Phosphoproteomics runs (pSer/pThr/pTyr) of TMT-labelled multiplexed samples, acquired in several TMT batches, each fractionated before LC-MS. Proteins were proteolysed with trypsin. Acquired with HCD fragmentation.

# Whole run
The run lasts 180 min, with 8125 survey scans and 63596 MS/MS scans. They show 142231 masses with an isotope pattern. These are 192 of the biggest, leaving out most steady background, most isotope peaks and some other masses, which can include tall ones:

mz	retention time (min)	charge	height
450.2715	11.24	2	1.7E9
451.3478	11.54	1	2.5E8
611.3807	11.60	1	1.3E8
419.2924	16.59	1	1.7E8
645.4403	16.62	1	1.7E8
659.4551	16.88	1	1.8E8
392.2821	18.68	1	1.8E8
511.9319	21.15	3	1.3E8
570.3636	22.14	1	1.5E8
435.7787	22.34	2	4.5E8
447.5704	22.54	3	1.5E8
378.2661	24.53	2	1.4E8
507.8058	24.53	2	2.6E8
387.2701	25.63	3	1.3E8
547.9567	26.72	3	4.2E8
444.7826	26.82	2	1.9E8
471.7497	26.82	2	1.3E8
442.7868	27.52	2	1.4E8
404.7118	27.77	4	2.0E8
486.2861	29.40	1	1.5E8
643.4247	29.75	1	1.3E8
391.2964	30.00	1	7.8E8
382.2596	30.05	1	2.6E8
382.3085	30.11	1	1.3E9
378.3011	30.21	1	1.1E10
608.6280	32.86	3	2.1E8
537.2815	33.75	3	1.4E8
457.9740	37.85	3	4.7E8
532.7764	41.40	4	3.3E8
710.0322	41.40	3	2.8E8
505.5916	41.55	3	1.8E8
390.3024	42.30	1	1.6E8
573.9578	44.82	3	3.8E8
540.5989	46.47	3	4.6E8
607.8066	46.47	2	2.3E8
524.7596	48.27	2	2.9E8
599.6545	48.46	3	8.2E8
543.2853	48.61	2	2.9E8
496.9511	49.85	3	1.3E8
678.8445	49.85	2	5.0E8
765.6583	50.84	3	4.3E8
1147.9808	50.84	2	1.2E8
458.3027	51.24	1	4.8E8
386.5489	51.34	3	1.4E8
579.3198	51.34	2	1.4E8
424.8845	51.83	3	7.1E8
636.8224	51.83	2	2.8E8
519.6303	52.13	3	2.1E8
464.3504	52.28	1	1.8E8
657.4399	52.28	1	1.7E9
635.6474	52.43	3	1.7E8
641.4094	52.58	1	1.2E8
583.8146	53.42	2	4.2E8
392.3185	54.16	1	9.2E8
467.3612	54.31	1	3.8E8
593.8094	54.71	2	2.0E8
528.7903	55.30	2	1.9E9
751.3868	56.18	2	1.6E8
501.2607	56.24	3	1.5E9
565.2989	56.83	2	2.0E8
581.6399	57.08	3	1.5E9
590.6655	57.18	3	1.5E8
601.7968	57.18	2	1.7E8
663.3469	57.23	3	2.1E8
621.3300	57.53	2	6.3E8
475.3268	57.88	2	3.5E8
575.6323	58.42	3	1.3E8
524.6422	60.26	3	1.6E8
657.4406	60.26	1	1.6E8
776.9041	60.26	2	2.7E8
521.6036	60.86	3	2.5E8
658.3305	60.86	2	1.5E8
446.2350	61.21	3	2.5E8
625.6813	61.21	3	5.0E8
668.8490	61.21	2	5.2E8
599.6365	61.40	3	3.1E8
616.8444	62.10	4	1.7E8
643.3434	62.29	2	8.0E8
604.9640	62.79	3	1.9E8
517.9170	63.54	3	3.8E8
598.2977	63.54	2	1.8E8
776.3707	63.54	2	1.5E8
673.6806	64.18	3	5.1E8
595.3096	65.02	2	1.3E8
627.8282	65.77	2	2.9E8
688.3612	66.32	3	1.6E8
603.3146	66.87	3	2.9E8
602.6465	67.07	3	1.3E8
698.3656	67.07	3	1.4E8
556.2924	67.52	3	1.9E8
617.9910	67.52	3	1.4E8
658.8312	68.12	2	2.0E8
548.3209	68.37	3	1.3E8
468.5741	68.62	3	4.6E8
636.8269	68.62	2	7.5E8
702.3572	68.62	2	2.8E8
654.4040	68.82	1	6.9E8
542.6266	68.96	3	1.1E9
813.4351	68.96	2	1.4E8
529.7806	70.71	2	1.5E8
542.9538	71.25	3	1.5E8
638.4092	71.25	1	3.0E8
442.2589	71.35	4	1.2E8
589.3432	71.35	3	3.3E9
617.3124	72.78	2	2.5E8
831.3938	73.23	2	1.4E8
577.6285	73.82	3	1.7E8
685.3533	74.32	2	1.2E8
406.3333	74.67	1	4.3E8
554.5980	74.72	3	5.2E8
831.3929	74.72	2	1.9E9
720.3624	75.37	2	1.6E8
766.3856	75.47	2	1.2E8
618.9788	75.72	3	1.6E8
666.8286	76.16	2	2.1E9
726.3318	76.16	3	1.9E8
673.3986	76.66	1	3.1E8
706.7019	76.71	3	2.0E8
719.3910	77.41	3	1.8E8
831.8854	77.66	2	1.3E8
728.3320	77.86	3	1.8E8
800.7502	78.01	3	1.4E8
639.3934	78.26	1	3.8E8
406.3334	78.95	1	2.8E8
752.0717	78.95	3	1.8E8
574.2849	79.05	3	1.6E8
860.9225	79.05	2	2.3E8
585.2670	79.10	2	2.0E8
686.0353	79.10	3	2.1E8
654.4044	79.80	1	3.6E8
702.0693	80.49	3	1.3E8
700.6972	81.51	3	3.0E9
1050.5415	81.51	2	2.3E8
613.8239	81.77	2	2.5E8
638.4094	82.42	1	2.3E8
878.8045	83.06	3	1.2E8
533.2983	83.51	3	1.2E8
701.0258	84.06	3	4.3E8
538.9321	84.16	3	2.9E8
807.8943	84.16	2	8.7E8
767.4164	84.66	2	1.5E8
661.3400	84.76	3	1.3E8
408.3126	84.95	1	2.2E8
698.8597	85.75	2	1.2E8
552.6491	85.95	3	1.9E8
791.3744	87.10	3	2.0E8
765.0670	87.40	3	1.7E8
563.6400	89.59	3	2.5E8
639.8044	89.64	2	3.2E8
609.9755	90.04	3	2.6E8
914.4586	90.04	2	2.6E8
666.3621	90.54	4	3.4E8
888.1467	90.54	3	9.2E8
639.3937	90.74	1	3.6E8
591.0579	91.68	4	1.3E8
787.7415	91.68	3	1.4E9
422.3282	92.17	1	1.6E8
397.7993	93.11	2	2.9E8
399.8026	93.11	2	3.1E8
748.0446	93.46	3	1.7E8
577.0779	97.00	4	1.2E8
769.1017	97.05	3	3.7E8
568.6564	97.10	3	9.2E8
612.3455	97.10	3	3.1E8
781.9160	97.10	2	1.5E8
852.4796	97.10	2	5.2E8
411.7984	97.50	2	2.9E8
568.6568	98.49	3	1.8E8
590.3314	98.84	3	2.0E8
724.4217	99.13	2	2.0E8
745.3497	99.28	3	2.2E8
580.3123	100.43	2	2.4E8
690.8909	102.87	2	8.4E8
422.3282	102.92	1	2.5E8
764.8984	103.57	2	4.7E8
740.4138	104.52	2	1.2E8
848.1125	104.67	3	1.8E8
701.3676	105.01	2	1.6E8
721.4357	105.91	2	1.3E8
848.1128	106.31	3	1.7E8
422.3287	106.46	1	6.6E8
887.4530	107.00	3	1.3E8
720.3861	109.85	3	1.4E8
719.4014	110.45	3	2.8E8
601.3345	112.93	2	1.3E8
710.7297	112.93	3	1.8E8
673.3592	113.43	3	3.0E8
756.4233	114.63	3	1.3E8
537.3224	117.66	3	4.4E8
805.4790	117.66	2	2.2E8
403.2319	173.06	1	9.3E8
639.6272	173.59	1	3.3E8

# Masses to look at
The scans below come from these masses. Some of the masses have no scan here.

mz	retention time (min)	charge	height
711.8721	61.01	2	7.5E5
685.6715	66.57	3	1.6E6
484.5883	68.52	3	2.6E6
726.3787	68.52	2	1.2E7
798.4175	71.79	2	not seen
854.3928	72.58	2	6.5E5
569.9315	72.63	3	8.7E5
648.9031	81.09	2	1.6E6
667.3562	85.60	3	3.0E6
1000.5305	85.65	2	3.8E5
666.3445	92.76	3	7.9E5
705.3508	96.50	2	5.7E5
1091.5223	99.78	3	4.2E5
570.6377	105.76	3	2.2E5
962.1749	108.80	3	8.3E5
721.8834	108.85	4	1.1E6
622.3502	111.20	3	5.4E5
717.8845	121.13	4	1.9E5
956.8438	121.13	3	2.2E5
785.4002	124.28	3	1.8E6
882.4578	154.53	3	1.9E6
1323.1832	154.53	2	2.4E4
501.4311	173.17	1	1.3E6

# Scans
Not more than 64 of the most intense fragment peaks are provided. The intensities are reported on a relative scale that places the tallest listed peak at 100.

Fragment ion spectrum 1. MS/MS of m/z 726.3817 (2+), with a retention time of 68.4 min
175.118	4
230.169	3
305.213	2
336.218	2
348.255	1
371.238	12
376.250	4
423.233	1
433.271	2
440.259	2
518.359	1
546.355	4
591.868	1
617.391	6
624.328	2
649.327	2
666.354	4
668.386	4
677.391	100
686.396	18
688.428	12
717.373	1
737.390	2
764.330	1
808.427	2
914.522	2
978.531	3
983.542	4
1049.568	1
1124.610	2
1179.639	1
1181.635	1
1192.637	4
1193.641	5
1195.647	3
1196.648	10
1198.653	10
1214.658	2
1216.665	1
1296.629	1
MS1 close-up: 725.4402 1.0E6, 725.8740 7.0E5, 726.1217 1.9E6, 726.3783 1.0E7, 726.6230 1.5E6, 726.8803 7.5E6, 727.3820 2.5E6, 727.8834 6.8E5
Annotation:
175.118,y1
371.238,y3
764.330,y6
376.250,b1
433.271,b2
546.355,b3
617.391,b4
688.428,b5
914.522,b7
440.259,y4-98
666.354,y6-98
737.390,y7-98
808.427,y8-98
978.531,y10-98
983.542,b8-98
348.255,a1
518.359,a3
677.391,precursor-98(2+)
717.373,precursor-18(2+)
305.213,cleaved tag
Proposed sequence: (tmtpro)-AGLAAPES(ph)PVR
How sure: 0.99
Runners-up: n/a

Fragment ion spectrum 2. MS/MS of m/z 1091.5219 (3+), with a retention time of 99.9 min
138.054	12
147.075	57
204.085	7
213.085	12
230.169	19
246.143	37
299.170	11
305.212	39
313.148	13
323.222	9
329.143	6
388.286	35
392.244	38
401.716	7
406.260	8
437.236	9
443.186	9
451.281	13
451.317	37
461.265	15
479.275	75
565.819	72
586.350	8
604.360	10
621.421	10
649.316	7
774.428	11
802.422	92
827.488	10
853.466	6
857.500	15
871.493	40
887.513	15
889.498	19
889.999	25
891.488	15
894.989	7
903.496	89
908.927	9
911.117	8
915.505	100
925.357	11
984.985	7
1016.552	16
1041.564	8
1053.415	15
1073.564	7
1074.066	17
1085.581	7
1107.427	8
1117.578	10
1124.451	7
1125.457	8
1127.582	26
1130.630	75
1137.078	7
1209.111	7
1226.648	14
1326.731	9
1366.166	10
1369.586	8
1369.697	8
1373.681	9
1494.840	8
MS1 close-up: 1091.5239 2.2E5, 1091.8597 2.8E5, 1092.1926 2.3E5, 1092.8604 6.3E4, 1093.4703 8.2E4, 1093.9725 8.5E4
Annotation:
147.075,y1
246.143,y2
392.244,b1
479.275,b2
802.422,b5
915.505,b6
1127.582,b8
1226.648,b9
1373.681,b10
903.496,b11(2+)
1073.564,b14(2+)
299.170,y3-18
1369.586,y14-98
461.265,b2-18
894.989,b11-17(2+)
1137.078,b16-17(2+)
451.281,a2
774.428,a5
887.513,a6
213.085,internal PD
329.143,internal EQA
437.236,internal PPEL
443.186,internal ANEQ
649.316,internal PPELPD
891.488,internal PDVM(ox)K(tmtpro)
305.212,cleaved tag
1074.066,b14(2+)+i
Proposed sequence: (tmtpro)-SSPPELPDVM(ox)K(tmtpro)PQDSGGS(ph)ANEQAVQ
How sure: 0.45
Runners-up: (tmtpro)-SSPPELPDVM(ox)K(tmtpro)PQDS(ph)GGSANEQAVQ - 0.45
Positional isomers that this scan does not fully resolve.

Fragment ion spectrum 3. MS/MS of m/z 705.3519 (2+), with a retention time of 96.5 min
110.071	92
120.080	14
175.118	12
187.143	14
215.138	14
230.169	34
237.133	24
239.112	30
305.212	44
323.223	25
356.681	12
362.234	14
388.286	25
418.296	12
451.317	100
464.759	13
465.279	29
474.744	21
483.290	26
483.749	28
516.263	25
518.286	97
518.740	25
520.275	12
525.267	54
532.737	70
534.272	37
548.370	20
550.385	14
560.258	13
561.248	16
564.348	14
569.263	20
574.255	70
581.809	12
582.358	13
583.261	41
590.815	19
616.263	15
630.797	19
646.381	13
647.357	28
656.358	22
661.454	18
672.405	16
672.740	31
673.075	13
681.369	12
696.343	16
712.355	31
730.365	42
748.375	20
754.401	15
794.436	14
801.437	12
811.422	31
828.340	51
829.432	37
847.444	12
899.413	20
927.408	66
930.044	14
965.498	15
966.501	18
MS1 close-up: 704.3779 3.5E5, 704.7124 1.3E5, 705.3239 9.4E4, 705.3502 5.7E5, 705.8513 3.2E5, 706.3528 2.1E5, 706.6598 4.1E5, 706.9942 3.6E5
Annotation:
483.290,y4
582.358,y5
794.436,y7
362.234,b1
616.263,b3
828.340,b5
927.408,b6
532.737,b7(2+)
583.261,b8(2+)
465.279,y4-18
564.348,y5-18
518.286,b3-98
730.365,b5-98
829.432,b6-98
483.749,b7-98(2+)
534.272,b8-98(2+)
574.255,b8-18(2+)
590.815,b9-98(2+)
630.797,b9-18(2+)
899.413,a6
656.358,precursor-98(2+)
696.343,precursor-18(2+)
187.143,internal TL-28
215.138,internal TL
237.133,internal VH
239.112,internal HT
110.071,immonium H
305.212,cleaved tag
Proposed sequence: (tmtpro)-GSS(ph)PDVHTLL
How sure: 0.80
Runners-up: (tmtpro)-GS(ph)SPDVHTLL - 0.20
Positional isomers that this scan does not fully resolve.

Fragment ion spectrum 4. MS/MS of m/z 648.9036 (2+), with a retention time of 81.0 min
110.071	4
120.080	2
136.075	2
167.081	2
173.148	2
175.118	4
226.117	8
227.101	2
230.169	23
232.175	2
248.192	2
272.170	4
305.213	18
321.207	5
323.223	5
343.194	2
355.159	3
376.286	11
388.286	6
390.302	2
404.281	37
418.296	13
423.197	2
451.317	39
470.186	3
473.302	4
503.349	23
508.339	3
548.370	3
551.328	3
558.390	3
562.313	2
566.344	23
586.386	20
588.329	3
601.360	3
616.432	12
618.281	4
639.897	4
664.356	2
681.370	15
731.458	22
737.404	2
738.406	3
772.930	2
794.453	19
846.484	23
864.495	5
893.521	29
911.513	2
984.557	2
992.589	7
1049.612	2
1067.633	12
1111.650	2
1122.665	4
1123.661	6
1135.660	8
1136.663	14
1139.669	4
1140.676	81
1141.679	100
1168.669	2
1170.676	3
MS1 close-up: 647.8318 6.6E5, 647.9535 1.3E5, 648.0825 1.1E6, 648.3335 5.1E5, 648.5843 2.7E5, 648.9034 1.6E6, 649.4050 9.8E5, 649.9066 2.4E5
Annotation:
175.118,y1
681.370,y5
794.453,y6
893.521,y7
404.281,b1
503.349,b2
616.432,b3
1122.665,b7
376.286,a1
639.897,precursor-18(2+)
305.213,cleaved tag
Proposed sequence: (tmtpro)-VVLVT(ph)LLR
How sure: 0.75
Runners-up: none of these - 0.25

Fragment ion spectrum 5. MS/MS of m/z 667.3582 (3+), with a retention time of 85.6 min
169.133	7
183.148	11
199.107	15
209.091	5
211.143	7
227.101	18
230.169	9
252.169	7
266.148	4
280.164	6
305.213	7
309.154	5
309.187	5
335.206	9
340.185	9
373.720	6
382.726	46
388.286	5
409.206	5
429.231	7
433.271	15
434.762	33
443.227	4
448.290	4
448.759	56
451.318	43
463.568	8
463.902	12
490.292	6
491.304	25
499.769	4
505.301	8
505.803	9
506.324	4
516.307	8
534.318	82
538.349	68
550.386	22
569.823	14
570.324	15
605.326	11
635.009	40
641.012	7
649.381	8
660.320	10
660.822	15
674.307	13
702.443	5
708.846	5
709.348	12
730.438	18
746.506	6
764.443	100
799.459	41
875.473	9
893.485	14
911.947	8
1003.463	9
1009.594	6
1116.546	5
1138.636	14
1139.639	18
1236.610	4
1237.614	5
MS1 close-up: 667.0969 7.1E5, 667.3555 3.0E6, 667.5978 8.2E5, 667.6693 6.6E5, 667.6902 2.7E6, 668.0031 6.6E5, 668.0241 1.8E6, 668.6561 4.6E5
Annotation:
451.318,y1
538.349,y2
764.443,y4
382.726,y4(2+)
893.485,y5
433.271,b2
534.318,b3
730.438,b5
1236.610,b9
649.381,y3-18
373.720,y4-18(2+)
875.473,y5-18
516.307,b3-18
799.459,b6-98
1009.594,b8-98
1138.636,b9-98
506.324,a3
702.443,a5
183.148,internal PI-28
199.107,internal TP
209.091,internal EP-18
211.143,internal PI
227.101,internal EP
340.185,internal PIE
305.213,cleaved tag
1139.639,b9-98+i
1237.614,b9+i
Proposed sequence: (tmtpro)-GATPVS(ph)PIEPESK(tmtpro)
How sure: 0.99
Runners-up: n/a

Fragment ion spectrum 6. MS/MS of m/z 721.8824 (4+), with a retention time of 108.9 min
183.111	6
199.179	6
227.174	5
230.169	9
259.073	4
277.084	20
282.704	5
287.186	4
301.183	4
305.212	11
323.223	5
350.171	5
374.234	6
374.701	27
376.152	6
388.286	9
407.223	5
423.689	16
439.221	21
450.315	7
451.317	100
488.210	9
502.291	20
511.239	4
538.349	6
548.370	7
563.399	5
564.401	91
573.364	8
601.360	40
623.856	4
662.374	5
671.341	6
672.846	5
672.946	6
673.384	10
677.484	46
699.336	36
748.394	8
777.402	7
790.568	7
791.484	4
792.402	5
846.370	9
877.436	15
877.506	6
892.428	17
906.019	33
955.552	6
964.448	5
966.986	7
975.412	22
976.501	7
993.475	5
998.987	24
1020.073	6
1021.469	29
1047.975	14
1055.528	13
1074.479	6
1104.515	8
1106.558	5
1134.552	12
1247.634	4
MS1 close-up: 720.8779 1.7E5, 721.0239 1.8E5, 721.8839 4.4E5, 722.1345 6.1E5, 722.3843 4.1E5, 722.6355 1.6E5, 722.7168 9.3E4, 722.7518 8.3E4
Annotation:
451.317,y1
564.401,y2
282.704,y2(2+)
677.484,y3
790.568,y4
791.484,y8(2+)
877.506,y10(2+)
906.019,y11(2+)
955.552,y12(2+)
1020.073,y13(2+)
699.336,b3
846.370,b4
975.412,b5
1074.479,b6
1047.975,b13(2+)
1104.515,b14(2+)
502.291,b2-98
601.360,b3-98
748.394,b4-98
877.436,b5-98
976.501,b6-98
998.987,b13-98(2+)
1055.528,b14-98(2+)
671.341,a3
199.179,internal II-28
227.174,internal II
259.073,internal M(ox)E-18
277.084,internal M(ox)E
376.152,internal VM(ox)E
662.374,internal GGDK(tmtpro)
792.402,internal K(tmtpro)DDE
305.212,cleaved tag
Proposed sequence: (tmtpro)-S(ph)QVM(ox)EVGGDK(tmtpro)DDEIILK(tmtpro)
How sure: 0.99
Runners-up: n/a

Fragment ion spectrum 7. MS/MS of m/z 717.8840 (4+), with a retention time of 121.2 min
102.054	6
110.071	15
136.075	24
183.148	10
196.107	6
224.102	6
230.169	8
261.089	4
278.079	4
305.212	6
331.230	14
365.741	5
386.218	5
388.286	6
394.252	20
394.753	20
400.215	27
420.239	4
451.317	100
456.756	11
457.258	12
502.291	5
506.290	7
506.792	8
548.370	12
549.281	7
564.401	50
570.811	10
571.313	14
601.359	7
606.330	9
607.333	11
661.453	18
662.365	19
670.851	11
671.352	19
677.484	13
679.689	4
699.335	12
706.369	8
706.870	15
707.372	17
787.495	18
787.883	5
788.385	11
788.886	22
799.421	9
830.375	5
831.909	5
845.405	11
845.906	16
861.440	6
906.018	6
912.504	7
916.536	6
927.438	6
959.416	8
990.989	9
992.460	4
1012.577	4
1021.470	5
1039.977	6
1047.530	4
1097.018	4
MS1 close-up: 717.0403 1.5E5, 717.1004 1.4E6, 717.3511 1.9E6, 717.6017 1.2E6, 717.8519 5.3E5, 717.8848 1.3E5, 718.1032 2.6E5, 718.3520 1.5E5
Compared with scan 6, this peptide measures about 15.99 Da lighter. Shared peaks include that scan's b3, y1, y2, y3 and y11(2+). Moved by the same mass, divided by the ion's charge: scan 6's b4 to 830.375, b5 to 959.416, b13(2+) to 1039.977.
Annotation:
451.317,y1
564.401,y2
677.484,y3
906.018,y11(2+)
699.335,b3
830.375,b4
959.416,b5
1039.977,b13(2+)
502.291,b2-98
601.359,b3-98
861.440,b5-98
990.989,b13-98(2+)
1047.530,b14-98(2+)
102.054,immonium E
305.212,cleaved tag
Proposed sequence: (tmtpro)-S(ph)QVMEVGGDK(tmtpro)DDEIILK(tmtpro)
How sure: 0.90
Runners-up: n/a

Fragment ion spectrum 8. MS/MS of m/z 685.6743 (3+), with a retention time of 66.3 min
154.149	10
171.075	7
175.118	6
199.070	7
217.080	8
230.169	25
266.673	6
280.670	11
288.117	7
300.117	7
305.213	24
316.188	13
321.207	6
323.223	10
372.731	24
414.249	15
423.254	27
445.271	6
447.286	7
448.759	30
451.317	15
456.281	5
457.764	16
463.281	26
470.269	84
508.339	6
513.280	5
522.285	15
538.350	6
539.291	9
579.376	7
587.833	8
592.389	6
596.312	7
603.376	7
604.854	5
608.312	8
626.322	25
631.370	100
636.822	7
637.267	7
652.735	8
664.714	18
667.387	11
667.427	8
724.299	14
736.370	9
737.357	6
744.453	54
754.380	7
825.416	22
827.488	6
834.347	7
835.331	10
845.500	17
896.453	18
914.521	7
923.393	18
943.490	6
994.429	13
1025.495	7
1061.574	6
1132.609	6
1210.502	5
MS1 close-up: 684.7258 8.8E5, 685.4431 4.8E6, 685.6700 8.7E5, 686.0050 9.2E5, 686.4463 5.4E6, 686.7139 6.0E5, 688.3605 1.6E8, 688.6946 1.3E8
Annotation:
175.118,y1
470.269,y4
637.267,y5
724.299,y6
923.393,y8
994.429,y9
1210.502,y11
463.281,b2
631.370,b4
744.453,b5
845.500,b6
1061.574,b8
1132.609,b9
539.291,y5-98
626.322,y6-98
754.380,y7-98
834.347,y7-18
835.331,y7-17
825.416,y8-98
896.453,y9-98
1025.495,y10-98
445.271,b2-18
827.488,b6-18
914.521,b7-18
603.376,a4
199.070,internal SE-18
217.080,internal SE
288.117,internal SEA
305.213,cleaved tag
Proposed sequence: (tmtpro)-GTPALTSEAAQSS(ph)PPTR
How sure: 0.98
Runners-up: n/a

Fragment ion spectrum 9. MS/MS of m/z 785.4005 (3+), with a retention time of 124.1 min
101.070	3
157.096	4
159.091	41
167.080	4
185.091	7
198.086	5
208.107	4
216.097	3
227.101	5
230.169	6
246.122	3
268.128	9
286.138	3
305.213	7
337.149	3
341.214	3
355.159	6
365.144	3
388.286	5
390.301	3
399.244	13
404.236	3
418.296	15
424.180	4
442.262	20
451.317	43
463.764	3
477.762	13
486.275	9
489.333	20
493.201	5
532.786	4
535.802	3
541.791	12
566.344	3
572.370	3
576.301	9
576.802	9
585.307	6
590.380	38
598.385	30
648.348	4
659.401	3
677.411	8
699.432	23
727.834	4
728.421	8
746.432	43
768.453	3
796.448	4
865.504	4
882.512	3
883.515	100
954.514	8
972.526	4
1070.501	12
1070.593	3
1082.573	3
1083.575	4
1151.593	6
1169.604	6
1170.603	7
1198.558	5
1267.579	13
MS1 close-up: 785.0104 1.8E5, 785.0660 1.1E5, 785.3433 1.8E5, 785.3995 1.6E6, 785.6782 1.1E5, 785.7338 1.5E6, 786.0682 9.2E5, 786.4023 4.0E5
Annotation:
451.317,y1
598.385,y2
699.432,y3
883.515,y5
442.262,y5(2+)
418.296,b1
489.333,b2
590.380,b3
677.411,b4
1070.501,b7
1198.558,b8
341.214,y3-18(2+)
768.453,y4-18
865.504,y5-18
572.370,b3-18
659.401,b4-18
746.432,b5-98
972.526,b7-98
1267.579,b9-18
390.301,a1
157.096,internal PS-28
167.080,internal PS-18
185.091,internal PS
198.086,internal QS-18
216.097,internal QS
227.101,internal PE
268.128,internal PST-18
286.138,internal PST
337.149,internal PEQ-18
355.159,internal PEQ
101.070,immonium Q
159.091,immonium W
305.213,cleaved tag
Proposed sequence: (tmtpro)-LATSS(ph)PEQSWPSTFK(tmtpro)
How sure: 0.99
Runners-up: n/a

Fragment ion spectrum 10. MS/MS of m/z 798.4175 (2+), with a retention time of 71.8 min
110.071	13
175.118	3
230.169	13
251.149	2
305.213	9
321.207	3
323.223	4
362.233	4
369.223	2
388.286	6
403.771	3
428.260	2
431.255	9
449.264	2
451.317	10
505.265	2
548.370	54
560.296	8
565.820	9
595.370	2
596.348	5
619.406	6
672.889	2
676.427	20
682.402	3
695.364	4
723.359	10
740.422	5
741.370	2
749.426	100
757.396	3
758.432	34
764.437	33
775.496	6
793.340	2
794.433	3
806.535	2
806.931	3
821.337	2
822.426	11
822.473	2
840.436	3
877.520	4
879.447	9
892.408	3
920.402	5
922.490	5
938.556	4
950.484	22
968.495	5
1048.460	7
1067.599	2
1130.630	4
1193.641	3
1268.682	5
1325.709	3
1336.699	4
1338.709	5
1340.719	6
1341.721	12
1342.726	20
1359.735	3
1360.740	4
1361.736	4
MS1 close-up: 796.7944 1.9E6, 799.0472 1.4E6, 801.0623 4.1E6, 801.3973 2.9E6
Annotation:
451.317,y1
548.370,y2
619.406,y3
676.427,y4
775.496,y5
938.556,y6
1067.599,y7
362.233,b1
821.337,b4
920.402,b5
1048.460,b7
431.255,b2-98
560.296,b3-98
723.359,b4-98
822.426,b5-98
879.447,b6-98
950.484,b7-98
793.340,a4
892.408,a5
749.426,precursor-98(2+)
305.213,cleaved tag
Proposed sequence: (tmtpro)-GS(ph)EYVGAPK(tmtpro)
How sure: 0.95
Runners-up: n/a

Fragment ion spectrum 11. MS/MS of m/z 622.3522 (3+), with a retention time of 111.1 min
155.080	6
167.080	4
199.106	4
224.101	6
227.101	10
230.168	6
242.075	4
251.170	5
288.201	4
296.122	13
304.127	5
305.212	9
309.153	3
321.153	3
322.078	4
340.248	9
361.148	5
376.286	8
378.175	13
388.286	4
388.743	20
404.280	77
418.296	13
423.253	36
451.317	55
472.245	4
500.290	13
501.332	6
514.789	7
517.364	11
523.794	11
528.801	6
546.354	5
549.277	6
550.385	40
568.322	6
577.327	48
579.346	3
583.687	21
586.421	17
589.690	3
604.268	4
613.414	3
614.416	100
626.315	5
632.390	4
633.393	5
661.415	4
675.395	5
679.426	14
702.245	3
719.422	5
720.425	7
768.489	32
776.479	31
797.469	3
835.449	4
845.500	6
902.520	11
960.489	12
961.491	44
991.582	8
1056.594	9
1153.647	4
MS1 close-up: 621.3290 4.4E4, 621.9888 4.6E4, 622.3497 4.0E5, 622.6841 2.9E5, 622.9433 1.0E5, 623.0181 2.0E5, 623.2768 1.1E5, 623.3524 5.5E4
Annotation:
451.317,y1
550.385,y2
679.426,y3
776.479,y4
388.743,y4(2+)
472.245,y5(2+)
549.277,y7(2+)
626.315,y9(2+)
404.280,b1
501.332,b2
614.416,b3
768.489,b5
661.415,y3-18
845.500,y5-98
423.253,y5-98(2+)
902.520,y6-98
500.290,y7-98(2+)
1056.594,y8-98
528.801,y8-98(2+)
1153.647,y9-98
577.327,y9-98(2+)
991.582,b8-98
376.286,a1
586.421,a3
589.690,precursor-98(3+)
155.080,internal PG
199.106,internal PE-28
227.101,internal PE
309.153,internal PGPG
322.078,internal PGS(ph)
305.212,cleaved tag
Proposed sequence: (tmtpro)-VPLPGPGS(ph)PEVK(tmtpro)
How sure: 0.99
Runners-up: n/a

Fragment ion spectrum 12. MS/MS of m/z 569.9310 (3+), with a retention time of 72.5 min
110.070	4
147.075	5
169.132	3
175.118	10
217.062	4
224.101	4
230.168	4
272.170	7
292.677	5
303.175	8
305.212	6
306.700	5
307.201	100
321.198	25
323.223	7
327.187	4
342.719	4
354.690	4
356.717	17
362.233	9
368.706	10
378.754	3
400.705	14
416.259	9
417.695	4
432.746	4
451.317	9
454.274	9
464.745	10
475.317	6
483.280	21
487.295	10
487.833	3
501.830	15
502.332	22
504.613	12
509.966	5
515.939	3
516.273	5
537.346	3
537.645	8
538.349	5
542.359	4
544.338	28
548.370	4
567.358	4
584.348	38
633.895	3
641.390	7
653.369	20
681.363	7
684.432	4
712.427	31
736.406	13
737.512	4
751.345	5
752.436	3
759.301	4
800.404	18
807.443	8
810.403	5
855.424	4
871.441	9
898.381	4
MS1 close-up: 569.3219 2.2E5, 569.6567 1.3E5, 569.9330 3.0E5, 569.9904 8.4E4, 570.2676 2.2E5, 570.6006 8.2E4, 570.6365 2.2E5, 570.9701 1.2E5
Annotation:
175.118,y1
303.175,y2
416.259,y3
487.295,y4
584.348,y5
292.677,y5(2+)
751.345,y6
898.381,y7
362.233,b1
475.317,b2
810.403,b5
653.369,y6-98
327.187,y6-98(2+)
800.404,y7-98
400.705,y7-98(2+)
871.441,y8-98
544.338,b3-98
641.390,b4-98
712.427,b5-98
305.212,cleaved tag
Proposed sequence: (tmtpro)-GLS(ph)PAM(ox)S(ph)PALQR
How sure: 0.98
Runners-up: n/a

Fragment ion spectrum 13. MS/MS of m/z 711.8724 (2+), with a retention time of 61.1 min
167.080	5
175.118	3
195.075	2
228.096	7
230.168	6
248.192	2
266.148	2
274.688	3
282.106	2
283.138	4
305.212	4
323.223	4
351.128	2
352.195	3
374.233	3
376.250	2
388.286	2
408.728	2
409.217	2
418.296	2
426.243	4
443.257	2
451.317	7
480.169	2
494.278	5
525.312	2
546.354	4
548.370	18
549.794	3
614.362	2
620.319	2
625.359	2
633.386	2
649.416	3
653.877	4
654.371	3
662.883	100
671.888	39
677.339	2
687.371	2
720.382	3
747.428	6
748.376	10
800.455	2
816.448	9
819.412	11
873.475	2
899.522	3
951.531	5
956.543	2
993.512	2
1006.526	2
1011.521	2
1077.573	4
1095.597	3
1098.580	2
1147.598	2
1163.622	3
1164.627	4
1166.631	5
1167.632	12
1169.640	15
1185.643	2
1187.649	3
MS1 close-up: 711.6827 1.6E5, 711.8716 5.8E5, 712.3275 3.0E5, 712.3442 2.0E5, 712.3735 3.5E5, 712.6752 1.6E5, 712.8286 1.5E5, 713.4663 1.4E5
Annotation:
175.118,y1
426.243,y4
525.312,y5
951.531,y9
352.195,y3-17
409.217,y4-17
687.371,b4-98
800.455,b5-98
899.522,b6-98
956.543,b7-98
662.883,precursor-98(2+)
305.212,cleaved tag
Proposed sequence: (tmtpro)-S(ph)GQQIVGPPR
How sure: 0.90
Runners-up: n/a

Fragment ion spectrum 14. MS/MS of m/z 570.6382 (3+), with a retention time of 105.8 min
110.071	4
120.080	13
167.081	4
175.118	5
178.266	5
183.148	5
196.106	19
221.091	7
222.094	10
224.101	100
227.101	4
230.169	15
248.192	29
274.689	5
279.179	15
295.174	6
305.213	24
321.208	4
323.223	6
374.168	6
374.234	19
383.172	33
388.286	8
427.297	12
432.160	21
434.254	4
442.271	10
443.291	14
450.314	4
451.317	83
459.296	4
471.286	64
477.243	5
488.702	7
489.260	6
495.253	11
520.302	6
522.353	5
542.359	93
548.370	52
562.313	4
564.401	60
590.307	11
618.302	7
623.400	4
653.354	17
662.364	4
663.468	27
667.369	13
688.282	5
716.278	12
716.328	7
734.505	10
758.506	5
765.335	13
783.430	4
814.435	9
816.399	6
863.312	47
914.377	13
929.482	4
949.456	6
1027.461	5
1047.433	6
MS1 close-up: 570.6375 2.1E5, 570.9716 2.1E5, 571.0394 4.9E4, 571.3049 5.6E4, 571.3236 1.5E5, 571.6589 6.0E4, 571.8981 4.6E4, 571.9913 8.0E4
Annotation:
451.317,y1
564.401,y2
663.468,y3
734.505,y4
716.278,b3
863.312,b4
1047.433,b6
489.260,b2-98
618.302,b3-98
765.335,b4-98
949.456,b6-98
688.282,a3
305.213,cleaved tag
Proposed sequence: (tmtpro)-S(ph)DEM(ox)LAVLK(tmtpro)
How sure: 0.99
Runners-up: n/a

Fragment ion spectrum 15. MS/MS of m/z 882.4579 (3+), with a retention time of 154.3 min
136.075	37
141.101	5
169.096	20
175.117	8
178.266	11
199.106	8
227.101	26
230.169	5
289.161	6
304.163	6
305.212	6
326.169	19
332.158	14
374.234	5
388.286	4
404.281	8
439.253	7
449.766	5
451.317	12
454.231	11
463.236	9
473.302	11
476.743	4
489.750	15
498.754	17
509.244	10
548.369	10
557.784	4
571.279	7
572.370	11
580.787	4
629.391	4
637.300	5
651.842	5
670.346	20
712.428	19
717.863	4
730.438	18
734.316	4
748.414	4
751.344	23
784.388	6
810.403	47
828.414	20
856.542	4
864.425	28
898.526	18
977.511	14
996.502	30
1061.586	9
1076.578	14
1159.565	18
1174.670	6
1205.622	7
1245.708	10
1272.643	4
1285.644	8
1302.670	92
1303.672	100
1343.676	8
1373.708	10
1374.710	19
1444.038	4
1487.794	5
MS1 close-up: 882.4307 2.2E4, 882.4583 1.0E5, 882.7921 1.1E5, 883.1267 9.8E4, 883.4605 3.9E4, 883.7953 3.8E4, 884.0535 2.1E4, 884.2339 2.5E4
Annotation:
175.117,y1
289.161,y2
509.244,y4
637.300,y5
751.344,y6
864.425,y7
977.511,y8
1076.578,y9
1205.622,y10
1302.670,y11
651.842,y11(2+)
1373.708,y12
571.279,b2
670.346,b3
828.414,b5
996.502,b7
1159.565,b8
1272.643,b9
1343.676,b10
734.316,y6-17
1285.644,y11-17
473.302,b2-98
572.370,b3-98
629.391,b4-98
730.438,b5-98
810.403,b5-18
898.526,b7-98
1061.586,b8-98
1174.670,b9-98
1245.708,b10-98
141.101,internal PA-28
169.096,internal PA
199.106,internal TP
227.101,internal PE
326.169,internal PEV
332.158,internal PAY
439.253,internal PEVL
136.075,immonium Y
305.212,cleaved tag
1303.672,y11+i
Proposed sequence: (tmtpro)-S(ph)VVGTPAYLAPEVLLNQGYNR
How sure: 0.98
Runners-up: n/a

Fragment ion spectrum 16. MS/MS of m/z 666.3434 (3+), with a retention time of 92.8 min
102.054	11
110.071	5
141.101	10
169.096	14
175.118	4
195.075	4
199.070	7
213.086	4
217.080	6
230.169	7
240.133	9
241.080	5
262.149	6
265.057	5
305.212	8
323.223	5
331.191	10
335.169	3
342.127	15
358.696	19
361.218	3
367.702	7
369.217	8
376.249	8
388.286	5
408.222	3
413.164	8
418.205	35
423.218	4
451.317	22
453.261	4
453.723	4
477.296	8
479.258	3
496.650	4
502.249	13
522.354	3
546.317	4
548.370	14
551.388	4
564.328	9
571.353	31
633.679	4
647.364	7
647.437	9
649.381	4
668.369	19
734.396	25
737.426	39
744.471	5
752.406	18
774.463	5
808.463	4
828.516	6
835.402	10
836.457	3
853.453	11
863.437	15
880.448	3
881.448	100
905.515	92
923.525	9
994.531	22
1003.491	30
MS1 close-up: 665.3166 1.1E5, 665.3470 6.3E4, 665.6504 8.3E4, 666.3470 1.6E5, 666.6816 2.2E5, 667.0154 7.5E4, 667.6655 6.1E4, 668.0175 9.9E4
Annotation:
175.118,y1
262.149,y2
361.218,y3
571.353,y5
835.402,y7
418.205,y7(2+)
453.723,y8(2+)
1003.491,y9
502.249,y9(2+)
376.249,b1
477.296,b2
564.328,b3
752.406,b5
881.448,b6
994.531,b7
737.426,y7-98
369.217,y7-98(2+)
808.463,y8-98
905.515,y9-98
453.261,y9-98(2+)
668.369,y13-98(2+)
546.317,b3-18
647.364,b4-18
734.396,b5-18
863.437,b6-18
853.453,a6
633.679,precursor-98(3+)
141.101,internal PA-28
169.096,internal PA
199.070,internal SE-18
217.080,internal SE
265.057,internal PS(ph)
102.054,immonium E
305.212,cleaved tag
Proposed sequence: (tmtpro)-ATSTSEIPAPS(ph)PIVSR
How sure: 0.99
Runners-up: n/a

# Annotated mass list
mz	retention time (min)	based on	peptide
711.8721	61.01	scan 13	(tmtpro)-S(ph)GQQIVGPPR
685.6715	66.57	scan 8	(tmtpro)-GTPALTSEAAQSS(ph)PPTR
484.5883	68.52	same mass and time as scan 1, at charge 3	(tmtpro)-AGLAAPES(ph)PVR
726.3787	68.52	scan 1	(tmtpro)-AGLAAPES(ph)PVR
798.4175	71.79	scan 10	(tmtpro)-GS(ph)EYVGAPK(tmtpro)
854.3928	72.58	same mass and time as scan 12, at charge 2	(tmtpro)-GLS(ph)PAM(ox)S(ph)PALQR
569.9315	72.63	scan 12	(tmtpro)-GLS(ph)PAM(ox)S(ph)PALQR
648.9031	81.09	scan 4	(tmtpro)-VVLVT(ph)LLR (uncertain)
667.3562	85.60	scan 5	(tmtpro)-GATPVS(ph)PIEPESK(tmtpro)
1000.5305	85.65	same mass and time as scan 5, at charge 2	(tmtpro)-GATPVS(ph)PIEPESK(tmtpro)
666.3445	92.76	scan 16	(tmtpro)-ATSTSEIPAPS(ph)PIVSR
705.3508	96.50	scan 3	(tmtpro)-GSS(ph)PDVHTLL (site uncertain)
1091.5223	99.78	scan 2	(tmtpro)-SSPPELPDVM(ox)K(tmtpro)PQDSGGS(ph)ANEQAVQ (site uncertain)
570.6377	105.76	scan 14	(tmtpro)-S(ph)DEM(ox)LAVLK(tmtpro)
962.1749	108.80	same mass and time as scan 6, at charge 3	(tmtpro)-S(ph)QVM(ox)EVGGDK(tmtpro)DDEIILK(tmtpro)
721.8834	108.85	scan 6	(tmtpro)-S(ph)QVM(ox)EVGGDK(tmtpro)DDEIILK(tmtpro)
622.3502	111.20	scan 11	(tmtpro)-VPLPGPGS(ph)PEVK(tmtpro)
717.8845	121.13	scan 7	(tmtpro)-S(ph)QVMEVGGDK(tmtpro)DDEIILK(tmtpro)
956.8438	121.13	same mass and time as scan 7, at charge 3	(tmtpro)-S(ph)QVMEVGGDK(tmtpro)DDEIILK(tmtpro)
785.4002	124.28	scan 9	(tmtpro)-LATSS(ph)PEQSWPSTFK(tmtpro)
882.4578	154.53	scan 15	(tmtpro)-S(ph)VVGTPAYLAPEVLLNQGYNR
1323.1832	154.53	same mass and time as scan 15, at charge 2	(tmtpro)-S(ph)VVGTPAYLAPEVLLNQGYNR
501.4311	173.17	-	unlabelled